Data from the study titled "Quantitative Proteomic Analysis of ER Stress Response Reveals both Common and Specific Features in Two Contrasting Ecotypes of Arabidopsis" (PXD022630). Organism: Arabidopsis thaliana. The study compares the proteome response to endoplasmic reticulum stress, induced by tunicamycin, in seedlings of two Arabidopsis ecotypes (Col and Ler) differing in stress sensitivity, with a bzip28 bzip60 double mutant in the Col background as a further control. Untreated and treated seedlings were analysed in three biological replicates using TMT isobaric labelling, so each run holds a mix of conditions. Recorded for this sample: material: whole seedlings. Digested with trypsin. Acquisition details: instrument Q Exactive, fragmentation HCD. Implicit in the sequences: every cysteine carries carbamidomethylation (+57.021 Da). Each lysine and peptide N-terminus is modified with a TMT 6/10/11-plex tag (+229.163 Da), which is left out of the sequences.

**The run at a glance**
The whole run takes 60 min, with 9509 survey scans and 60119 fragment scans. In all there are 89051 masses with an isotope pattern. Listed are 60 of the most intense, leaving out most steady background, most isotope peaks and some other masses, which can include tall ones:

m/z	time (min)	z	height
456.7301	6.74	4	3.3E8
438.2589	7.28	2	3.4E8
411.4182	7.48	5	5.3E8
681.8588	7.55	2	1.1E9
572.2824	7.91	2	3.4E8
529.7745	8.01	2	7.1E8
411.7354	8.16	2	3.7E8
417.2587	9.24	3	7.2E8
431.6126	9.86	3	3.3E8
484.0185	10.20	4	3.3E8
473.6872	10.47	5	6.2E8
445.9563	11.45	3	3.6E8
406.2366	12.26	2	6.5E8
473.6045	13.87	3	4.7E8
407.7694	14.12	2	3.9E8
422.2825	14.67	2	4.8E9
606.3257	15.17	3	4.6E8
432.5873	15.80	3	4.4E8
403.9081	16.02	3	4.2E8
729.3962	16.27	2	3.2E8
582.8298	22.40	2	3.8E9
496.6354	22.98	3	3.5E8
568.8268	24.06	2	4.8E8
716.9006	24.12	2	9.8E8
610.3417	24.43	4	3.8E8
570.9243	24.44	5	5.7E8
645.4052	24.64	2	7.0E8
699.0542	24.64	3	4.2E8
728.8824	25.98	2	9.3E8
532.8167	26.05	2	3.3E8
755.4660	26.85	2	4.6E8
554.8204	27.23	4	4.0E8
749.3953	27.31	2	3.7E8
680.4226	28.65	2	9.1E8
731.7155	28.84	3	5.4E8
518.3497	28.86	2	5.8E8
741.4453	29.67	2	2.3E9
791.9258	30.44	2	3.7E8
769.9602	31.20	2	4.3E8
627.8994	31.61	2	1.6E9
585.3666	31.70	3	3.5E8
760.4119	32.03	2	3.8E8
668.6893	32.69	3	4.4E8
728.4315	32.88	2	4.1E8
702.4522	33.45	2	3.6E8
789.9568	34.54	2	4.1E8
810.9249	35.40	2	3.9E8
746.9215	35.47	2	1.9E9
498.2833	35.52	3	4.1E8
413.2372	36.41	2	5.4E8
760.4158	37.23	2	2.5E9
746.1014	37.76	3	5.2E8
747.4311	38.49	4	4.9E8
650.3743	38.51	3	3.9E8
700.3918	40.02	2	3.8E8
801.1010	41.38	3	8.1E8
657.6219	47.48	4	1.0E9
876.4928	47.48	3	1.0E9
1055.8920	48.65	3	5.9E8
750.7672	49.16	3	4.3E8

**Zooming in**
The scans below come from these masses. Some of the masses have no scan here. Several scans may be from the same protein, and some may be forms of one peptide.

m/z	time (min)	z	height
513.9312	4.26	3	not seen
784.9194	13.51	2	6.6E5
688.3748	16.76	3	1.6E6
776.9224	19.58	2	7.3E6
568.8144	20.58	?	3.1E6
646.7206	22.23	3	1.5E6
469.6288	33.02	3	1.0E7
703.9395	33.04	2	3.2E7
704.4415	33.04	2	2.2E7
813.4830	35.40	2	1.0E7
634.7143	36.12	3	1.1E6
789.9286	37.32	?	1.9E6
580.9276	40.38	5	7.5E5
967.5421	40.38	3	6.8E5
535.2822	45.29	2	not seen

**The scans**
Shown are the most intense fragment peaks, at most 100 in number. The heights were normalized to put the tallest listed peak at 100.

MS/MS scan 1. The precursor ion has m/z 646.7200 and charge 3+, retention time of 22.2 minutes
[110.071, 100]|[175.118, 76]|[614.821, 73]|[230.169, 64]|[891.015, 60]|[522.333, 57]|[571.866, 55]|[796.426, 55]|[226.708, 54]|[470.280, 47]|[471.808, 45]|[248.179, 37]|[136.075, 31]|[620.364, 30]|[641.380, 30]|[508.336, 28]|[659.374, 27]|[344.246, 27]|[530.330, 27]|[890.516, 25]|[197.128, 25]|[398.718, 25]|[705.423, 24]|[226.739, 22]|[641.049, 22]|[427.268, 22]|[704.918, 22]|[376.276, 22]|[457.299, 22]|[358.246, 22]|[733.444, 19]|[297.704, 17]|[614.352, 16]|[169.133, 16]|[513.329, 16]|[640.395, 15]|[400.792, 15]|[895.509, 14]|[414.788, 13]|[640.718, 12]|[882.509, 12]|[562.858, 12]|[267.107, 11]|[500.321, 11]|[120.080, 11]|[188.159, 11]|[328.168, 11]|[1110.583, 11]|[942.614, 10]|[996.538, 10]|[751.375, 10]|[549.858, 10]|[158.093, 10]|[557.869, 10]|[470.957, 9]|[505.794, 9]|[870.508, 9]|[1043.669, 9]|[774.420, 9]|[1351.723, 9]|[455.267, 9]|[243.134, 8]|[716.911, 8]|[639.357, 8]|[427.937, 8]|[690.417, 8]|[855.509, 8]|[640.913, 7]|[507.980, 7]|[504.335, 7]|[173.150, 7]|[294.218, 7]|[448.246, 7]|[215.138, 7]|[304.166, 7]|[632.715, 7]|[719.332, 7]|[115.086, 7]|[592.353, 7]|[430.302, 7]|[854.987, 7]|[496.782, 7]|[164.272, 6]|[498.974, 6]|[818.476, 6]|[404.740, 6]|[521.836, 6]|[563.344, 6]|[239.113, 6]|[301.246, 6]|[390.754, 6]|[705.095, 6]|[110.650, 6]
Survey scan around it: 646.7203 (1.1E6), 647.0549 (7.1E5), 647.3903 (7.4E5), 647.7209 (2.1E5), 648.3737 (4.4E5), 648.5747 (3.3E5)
What each peak is:
175.118: y1 +R
304.166: y2 +E
530.330: y4 +IL
659.374: y5 +E
796.426: y6 +H
398.718: y6^2
895.509: y7 +V
448.246: y7^2
996.538: y8 +T
1110.583: y9 +N
1351.723: y12 +GAL
294.218: b1^2 +K
358.246: b3^2 +GA
414.788: b4^2 +L
942.614: b5 +N
471.808: b5^2
1043.669: b6 +T
522.333: b6^2
571.866: b7^2 +V
640.395: b8^2 +H
704.918: b9^2 +E
882.509: b12^2 +ILE
158.093: y1-NH3
513.329: b6-H2O^2
562.858: b7-H2O^2
563.344: b7-NH3^2
640.718: parent-H2O^3
641.049: parent-NH3^3
215.138: EI-CO internal
239.113: HE-CO internal
243.134: EI internal
267.107: HE internal
110.071: immonium H
230.169: cleaved tag
641.380: parent-NH3^3 13C
705.423: b9^2 13C
Peptide: KGALNTVHEILER (secure, 99%)

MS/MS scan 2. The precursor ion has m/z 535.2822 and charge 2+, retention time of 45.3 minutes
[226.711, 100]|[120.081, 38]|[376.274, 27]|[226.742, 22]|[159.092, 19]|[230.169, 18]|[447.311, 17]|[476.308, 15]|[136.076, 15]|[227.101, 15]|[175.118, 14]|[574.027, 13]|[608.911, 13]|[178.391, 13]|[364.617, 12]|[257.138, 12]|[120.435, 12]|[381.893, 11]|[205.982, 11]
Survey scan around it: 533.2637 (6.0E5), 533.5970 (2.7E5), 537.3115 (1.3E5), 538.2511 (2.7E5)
What each peak is: no assignments
Peptide: no peptide assigned

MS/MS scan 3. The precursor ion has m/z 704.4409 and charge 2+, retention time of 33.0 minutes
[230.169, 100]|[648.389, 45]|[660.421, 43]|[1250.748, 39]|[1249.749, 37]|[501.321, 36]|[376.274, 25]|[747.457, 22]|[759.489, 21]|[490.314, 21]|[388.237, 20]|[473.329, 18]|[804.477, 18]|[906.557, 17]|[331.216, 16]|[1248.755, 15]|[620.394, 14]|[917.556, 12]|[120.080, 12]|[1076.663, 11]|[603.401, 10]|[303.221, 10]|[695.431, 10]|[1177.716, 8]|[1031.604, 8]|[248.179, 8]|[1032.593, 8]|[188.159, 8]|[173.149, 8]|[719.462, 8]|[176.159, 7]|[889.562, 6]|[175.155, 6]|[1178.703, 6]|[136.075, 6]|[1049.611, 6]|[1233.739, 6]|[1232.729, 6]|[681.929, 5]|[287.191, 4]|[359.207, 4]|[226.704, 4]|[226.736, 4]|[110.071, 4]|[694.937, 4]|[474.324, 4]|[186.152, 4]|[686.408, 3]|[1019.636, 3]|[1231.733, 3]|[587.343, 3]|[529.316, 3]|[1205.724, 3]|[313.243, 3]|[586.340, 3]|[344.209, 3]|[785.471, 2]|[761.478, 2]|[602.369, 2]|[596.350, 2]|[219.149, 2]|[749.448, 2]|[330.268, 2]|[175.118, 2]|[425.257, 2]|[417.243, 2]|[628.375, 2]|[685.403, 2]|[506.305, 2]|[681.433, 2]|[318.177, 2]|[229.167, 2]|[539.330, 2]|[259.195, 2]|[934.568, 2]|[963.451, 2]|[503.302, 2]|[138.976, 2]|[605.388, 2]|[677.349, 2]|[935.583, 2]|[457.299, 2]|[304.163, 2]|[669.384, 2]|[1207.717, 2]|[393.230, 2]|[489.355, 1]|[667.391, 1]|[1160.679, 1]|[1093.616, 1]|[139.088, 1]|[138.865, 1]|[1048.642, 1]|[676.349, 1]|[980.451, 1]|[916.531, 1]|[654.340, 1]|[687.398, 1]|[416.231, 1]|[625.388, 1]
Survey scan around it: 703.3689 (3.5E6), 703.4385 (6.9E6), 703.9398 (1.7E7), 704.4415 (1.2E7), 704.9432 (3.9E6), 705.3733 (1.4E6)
What each peak is:
376.274: y1 +K
490.314: y2 +N
603.401: y3 +L
660.421: y4 +G
759.489: y5 +V
906.557: y6 +F
1019.636: y7 +L
1076.663: y8 +G
331.216: b1 +T
388.237: b2 +G
501.321: b3 +L
648.389: b4 +F
747.457: b5 +V
804.477: b6 +G
917.556: b7 +L
1031.604: b8 +N
303.221: a1
473.329: a3
620.394: a4
719.462: a5
889.562: a7
694.937: parent-H2O^2
695.431: parent-NH3^2
304.163: FVG internal
318.177: GLF internal
417.243: GLFV internal
120.080: immonium F
230.169: cleaved tag
1032.593: b8 13C
Peptide: TGLFVGLNK selected as M+1 (secure, 99%)

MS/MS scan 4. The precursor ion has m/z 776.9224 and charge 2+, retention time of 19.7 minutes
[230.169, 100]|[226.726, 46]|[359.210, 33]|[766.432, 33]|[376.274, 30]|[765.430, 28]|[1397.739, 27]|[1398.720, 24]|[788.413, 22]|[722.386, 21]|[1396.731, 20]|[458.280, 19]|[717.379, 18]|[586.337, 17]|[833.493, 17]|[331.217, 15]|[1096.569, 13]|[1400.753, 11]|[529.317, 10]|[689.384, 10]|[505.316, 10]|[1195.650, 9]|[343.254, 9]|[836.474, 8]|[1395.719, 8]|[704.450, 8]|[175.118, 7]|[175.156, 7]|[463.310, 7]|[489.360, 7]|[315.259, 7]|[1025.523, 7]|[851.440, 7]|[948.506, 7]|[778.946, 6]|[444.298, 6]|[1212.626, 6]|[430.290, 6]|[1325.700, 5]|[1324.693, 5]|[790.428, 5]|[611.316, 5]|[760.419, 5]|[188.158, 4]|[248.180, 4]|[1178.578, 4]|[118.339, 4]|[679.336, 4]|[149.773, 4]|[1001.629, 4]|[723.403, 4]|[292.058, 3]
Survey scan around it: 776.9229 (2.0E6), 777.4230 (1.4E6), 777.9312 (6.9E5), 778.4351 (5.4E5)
What each peak is:
376.274: y1 +K
505.316: y2 +E
765.430: y4 +PY
836.474: y5 +A
359.210: b1 +E
458.280: b2 +V
529.317: b3 +A
586.337: b4 +G
717.379: b5 +M
788.413: b6 +A
331.217: a1
689.384: a5
760.419: a6
230.169: cleaved tag
Peptide: EVAGMAPYEK (secure, 99%)

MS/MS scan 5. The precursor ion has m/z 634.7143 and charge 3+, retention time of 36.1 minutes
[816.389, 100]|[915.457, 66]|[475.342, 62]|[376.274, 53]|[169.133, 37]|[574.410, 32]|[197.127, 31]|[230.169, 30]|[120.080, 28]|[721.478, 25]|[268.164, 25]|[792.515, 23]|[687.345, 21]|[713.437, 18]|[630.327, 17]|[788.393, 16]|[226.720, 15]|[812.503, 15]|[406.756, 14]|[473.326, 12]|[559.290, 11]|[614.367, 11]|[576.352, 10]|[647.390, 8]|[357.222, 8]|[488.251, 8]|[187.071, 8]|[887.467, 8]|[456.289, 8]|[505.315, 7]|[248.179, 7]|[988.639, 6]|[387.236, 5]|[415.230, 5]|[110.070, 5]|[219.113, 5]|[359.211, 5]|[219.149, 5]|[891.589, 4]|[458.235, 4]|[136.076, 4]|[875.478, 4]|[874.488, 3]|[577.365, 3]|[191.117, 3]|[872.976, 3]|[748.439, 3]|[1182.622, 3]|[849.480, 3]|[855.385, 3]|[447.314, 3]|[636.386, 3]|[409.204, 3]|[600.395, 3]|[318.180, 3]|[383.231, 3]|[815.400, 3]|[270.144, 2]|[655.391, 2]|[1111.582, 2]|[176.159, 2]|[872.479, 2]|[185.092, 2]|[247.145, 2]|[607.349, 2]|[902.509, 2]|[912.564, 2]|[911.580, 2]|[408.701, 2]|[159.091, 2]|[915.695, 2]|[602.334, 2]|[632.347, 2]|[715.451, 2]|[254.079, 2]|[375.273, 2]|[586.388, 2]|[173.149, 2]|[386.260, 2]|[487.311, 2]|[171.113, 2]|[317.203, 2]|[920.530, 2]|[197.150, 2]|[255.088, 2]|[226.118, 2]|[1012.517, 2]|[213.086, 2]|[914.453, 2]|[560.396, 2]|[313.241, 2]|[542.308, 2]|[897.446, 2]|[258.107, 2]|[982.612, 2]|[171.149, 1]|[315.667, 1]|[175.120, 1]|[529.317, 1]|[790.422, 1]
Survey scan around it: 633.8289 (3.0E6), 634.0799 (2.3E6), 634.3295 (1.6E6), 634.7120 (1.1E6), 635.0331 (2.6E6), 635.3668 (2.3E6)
What each peak is:
376.274: y1 +K
505.315: y2 +E
576.352: y3 +A
647.390: y4 +A
748.439: y5 +T
849.480: y6 +T
920.530: y7 +A
529.317: y14^3
317.203: b1 +S
614.367: b4 +PSL
713.437: b5 +V
812.503: b6 +V
911.580: b7 +V
982.612: b8 +A
487.311: y2-H2O
902.509: y7-H2O
386.260: a2
230.169: cleaved tag
577.365: y3 13C
Peptide: SPSLVVVAATTAAEK (secure, 99%)

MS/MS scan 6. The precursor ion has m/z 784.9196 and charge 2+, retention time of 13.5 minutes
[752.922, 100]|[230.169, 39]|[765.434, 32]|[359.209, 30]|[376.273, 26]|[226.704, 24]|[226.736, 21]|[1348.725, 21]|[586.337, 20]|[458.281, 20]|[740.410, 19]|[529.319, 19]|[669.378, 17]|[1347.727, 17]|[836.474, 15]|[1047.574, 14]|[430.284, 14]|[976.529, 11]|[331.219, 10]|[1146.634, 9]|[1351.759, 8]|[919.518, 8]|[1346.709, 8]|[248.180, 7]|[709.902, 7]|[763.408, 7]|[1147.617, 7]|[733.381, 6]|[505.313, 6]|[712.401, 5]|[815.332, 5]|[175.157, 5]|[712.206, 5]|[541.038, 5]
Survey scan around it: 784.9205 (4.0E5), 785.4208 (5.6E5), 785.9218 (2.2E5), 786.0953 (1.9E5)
Compared with scan 4, the neutral mass is about 15.99 Da heavier. The peaks in common include scan 4's b1, b2, b3, b4, y1, y2, y4 and y5. Shifted by that mass: scan 4's b5 to 733.381.
What each peak is:
376.273: y1 +K
505.313: y2 +E
765.434: y4 +PY
836.474: y5 +A
359.209: b1 +E
458.281: b2 +V
529.319: b3 +A
586.337: b4 +G
733.381: b5 +M[Oxidation]
919.518: y6-CH4SO
976.529: y7-CH4SO
1047.574: y8-CH4SO
1146.634: y9-CH4SO
669.378: b5-CH4SO
740.410: b6-CH4SO
331.219: a1
430.284: a2
752.922: parent-CH4SO^2
230.169: cleaved tag
Peptide: EVAGM[Oxidation]APYEK (secure, 99%)

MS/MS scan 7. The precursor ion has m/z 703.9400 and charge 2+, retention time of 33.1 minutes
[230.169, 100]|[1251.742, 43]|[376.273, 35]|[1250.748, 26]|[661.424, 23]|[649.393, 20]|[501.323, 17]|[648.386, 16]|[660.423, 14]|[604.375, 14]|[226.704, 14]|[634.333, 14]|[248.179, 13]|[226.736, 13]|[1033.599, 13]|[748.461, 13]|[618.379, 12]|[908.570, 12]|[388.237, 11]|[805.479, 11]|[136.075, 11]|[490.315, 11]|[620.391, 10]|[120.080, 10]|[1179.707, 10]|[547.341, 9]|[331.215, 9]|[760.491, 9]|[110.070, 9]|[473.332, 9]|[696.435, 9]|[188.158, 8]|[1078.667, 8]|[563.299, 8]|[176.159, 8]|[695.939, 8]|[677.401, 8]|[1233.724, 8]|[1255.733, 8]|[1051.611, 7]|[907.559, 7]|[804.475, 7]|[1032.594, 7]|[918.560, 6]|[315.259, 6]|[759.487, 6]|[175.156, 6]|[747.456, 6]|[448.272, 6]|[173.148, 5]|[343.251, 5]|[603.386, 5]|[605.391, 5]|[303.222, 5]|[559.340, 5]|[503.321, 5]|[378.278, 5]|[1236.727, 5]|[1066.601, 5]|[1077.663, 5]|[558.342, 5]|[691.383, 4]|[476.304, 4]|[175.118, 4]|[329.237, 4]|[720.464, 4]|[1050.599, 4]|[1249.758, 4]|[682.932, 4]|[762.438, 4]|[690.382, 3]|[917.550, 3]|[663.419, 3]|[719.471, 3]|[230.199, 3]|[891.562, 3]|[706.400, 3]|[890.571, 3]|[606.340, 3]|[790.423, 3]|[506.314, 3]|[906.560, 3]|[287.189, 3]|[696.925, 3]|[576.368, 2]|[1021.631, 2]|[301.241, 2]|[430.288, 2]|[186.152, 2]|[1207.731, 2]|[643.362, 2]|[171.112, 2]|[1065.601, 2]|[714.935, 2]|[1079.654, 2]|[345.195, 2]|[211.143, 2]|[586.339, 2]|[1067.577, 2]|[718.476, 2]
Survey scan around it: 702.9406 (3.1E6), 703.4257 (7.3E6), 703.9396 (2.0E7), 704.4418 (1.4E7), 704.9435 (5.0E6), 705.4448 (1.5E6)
What each peak is:
376.273: y1 +K
490.315: y2 +N
660.423: y4 +GL
759.487: y5 +V
906.560: y6 +F
331.215: b1 +T
388.237: b2 +G
501.323: b3 +L
648.386: b4 +F
747.456: b5 +V
804.475: b6 +G
917.550: b7 +L
303.222: a1
620.391: a4
120.080: immonium F
230.169: cleaved tag
Peptide: TGLFVGLNK (secure, 99%)

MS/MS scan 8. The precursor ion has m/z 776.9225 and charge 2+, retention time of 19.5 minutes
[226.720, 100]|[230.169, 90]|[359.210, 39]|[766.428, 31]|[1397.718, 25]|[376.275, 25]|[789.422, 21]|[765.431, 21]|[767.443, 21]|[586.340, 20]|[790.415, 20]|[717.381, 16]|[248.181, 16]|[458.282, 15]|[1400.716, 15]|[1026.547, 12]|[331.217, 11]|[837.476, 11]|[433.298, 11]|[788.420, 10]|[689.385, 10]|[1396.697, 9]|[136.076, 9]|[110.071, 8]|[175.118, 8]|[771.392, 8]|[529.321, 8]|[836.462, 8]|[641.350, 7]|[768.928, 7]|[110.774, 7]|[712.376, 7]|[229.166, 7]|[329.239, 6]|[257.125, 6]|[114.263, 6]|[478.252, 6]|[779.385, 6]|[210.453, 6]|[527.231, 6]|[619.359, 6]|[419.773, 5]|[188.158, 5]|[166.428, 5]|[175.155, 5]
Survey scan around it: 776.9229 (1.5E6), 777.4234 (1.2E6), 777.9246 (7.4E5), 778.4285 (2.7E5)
The same precursor as scan 4 and at about the same time. Shared peaks include that scan's b2, b3, b4, b5, b6, y1, y4 and y5.
What each peak is:
376.275: y1 +K
765.431: y4 +PYE
836.462: y5 +A
359.210: b1 +E
458.282: b2 +V
529.321: b3 +A
586.340: b4 +G
717.381: b5 +M
788.420: b6 +A
331.217: a1
689.385: a5
136.076: immonium Y
230.169: cleaved tag
Peptide: EVAGMAPYEK (secure, 99%)

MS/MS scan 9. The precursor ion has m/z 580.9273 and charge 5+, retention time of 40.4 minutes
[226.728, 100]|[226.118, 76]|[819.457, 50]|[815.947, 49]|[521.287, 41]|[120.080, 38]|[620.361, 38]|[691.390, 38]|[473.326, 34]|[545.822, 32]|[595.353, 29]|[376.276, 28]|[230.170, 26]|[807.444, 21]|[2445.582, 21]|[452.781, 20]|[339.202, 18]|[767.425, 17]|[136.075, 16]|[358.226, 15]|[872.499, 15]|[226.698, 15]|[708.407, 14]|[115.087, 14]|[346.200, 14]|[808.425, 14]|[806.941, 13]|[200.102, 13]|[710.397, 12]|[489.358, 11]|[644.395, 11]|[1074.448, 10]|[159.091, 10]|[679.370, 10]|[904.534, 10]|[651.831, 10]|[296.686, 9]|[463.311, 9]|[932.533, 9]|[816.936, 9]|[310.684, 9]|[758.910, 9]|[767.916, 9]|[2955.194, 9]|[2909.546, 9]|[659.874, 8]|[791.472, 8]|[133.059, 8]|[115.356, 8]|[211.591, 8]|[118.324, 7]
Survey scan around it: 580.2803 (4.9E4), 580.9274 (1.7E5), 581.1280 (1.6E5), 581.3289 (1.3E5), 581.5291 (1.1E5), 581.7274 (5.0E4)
What each peak is:
376.276: y1 +K
473.326: y2 +P
904.534: y5 +FQR
452.781: y5^2
545.822: y6^2 +W
595.353: y7^2 +V
659.874: y8^2 +E
710.397: y9^2 +T
767.425: y10^2 +N
815.947: y11^2 +P
872.499: y12^2 +L
358.226: b1 +Q
521.287: b2 +Y
620.361: b3 +V
691.390: b4 +A
819.457: b5 +Q
932.533: b6 +I
758.910: y10-NH3^2
806.941: y11-H2O^2
807.444: y11-NH3^2
200.102: AQ internal
226.118: PQ internal
339.202: QIP internal
120.080: immonium F
136.075: immonium Y
159.091: immonium W
230.170: cleaved tag
767.916: y10^2 13C
Peptide: QYVAQIPQLPNTEVWFQRPK (secure, 99%)

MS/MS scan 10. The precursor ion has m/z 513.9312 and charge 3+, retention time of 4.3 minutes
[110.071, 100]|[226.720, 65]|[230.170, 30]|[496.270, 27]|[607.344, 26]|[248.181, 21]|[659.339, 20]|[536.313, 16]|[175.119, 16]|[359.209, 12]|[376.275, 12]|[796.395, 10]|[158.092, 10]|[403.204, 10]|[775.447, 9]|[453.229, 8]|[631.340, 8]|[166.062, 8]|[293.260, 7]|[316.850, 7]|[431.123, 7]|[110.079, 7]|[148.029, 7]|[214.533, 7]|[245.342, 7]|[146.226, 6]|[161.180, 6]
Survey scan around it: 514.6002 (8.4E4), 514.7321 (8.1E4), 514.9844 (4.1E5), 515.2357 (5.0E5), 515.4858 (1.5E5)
What each peak is:
376.275: y1 +K
536.313: y2 +C
607.344: y3 +A
359.209: b1 +E
496.270: b2 +H
659.339: b3 +Y
796.395: b4 +H
631.340: a3
110.071: immonium H
230.170: cleaved tag
Peptide: EHYHHACK (secure, 99%)

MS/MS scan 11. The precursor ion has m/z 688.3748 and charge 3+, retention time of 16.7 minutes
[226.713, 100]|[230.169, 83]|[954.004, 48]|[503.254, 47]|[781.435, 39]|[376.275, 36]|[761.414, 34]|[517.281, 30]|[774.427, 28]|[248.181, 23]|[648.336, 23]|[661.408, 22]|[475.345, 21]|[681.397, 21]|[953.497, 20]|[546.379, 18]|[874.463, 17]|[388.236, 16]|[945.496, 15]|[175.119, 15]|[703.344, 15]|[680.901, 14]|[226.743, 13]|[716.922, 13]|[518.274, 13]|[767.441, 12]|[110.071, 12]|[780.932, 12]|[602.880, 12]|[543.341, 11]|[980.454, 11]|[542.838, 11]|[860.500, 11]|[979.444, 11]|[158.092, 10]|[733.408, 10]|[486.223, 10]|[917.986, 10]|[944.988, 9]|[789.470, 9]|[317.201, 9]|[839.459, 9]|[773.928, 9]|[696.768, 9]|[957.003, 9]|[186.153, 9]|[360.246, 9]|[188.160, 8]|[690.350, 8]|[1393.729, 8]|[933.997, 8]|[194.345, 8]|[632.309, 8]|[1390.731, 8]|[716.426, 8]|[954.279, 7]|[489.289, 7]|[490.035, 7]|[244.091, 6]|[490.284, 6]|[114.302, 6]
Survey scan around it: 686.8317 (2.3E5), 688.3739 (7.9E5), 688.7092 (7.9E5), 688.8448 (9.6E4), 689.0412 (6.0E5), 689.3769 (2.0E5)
What each peak is:
175.119: y1 +R
503.254: y5
632.309: y6 +E
703.344: y7 +A
979.444: y9 +FE
773.928: y12^2 +PIK
317.201: b1 +S
388.236: b2 +A
517.281: b3 +E
542.838: b6^2 +PIK
680.901: b8^2 +FE
716.426: b9^2 +A
780.932: b10^2 +E
944.988: b14^2
158.092: y1-NH3
486.223: y5-NH3
360.246: a2
489.289: a3
230.169: cleaved tag
543.341: b6^2 13C
681.397: b8^2 13C
716.922: b9^2 13C
945.496: b14^2 13C
980.454: y9 13C
Peptide: SAEPIKFEAEPSSGR (secure, 99%)

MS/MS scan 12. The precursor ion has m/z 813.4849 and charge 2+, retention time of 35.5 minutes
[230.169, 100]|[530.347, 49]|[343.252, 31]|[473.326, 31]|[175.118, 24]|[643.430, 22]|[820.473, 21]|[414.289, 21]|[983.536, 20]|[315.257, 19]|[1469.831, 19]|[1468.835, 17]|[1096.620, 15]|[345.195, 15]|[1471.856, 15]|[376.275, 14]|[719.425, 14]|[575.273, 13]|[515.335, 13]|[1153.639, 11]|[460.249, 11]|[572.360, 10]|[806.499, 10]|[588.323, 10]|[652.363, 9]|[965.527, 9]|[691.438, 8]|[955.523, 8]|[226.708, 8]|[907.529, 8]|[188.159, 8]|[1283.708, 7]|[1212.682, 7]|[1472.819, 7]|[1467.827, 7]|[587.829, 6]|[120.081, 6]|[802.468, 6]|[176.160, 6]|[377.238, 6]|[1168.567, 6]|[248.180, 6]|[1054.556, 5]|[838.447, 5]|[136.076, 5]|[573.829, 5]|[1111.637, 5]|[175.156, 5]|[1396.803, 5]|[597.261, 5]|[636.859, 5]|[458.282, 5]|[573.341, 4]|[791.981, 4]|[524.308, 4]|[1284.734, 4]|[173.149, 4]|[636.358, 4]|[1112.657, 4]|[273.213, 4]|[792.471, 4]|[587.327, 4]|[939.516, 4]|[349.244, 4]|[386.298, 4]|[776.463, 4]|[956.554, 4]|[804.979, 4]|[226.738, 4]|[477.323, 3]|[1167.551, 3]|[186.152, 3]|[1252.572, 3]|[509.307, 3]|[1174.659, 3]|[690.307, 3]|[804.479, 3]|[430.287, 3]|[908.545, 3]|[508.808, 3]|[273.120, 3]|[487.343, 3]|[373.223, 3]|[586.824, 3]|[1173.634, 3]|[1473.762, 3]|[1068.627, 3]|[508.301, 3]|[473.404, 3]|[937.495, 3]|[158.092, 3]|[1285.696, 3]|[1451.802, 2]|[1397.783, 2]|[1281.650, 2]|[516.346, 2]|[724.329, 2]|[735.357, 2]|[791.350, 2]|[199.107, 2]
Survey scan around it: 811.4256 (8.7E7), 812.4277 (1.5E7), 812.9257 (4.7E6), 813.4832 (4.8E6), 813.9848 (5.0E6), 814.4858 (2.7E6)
What each peak is:
376.275: y1 +K
473.326: y2 +P
530.347: y3 +G
643.430: y4 +L
806.499: y5 +Y
1111.637: y8 +GFT
1212.682: y9 +T
1283.708: y10 +A
343.252: b1 +L
414.289: b2 +A
515.335: b3 +T
572.360: b4 +G
719.425: b5 +F
820.473: b6 +T
983.536: b7 +Y
1096.620: b8 +L
1153.639: b9 +G
802.468: b6-H2O
965.527: b7-H2O
315.257: a1
386.298: a2
487.343: a3
691.438: a5
792.471: a6
1068.627: a8
804.479: parent-H2O^2
120.081: immonium F
136.076: immonium Y
230.169: cleaved tag
516.346: b3 13C
804.979: parent-H2O^2 13C
1112.657: y8 13C
Peptide: LATGFTYLGPK (secure, 99%)

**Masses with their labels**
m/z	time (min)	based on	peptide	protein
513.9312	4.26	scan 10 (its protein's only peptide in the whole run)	EHYHHACK	At3g05727 (rests on one peptide)
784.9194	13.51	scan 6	EVAGM[Oxidation]APYEK	RPL36A
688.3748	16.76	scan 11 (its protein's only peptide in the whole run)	SAEPIKFEAEPSSGR	Uncharacterized protein (A0A384KXG3) (rests on one peptide)
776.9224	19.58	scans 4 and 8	EVAGMAPYEK	RPL36A
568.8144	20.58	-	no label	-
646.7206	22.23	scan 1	KGALNTVHEILER	HISN1A
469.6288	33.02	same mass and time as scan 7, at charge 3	TGLFVGLNK	RPL36A (or a close relative)
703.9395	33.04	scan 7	TGLFVGLNK	RPL36A (or a close relative)
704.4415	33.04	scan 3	TGLFVGLNK selected as M+1	RPL36A (or a close relative)
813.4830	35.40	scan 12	LATGFTYLGPK	HISN1A
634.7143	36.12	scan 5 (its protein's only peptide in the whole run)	SPSLVVVAATTAAEK	HO1 (rests on one peptide)
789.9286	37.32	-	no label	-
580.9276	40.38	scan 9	QYVAQIPQLPNTEVWFQRPK	HISN1A (or a close relative)
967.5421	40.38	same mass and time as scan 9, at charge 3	QYVAQIPQLPNTEVWFQRPK	HISN1A (or a close relative)
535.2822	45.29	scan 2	no label	-

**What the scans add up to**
- Scans 1, 9 and 12: 3 peptides of ATP phosphoribosyltransferase 1, chloroplastic (HISN1A, Q9S762). These scans cover residues 110-129, 207-217 and 289-301 of its 411 residues. 1 of the peptides could also come from a close relative.
- Scans 3, 4, 6, 7 and 8: 2 peptides of Large ribosomal subunit protein eL36z (RPL36A, O80929). These scans cover residues 8-16 and 49-58 of its 113 residues. 1 of the peptides could also come from a close relative.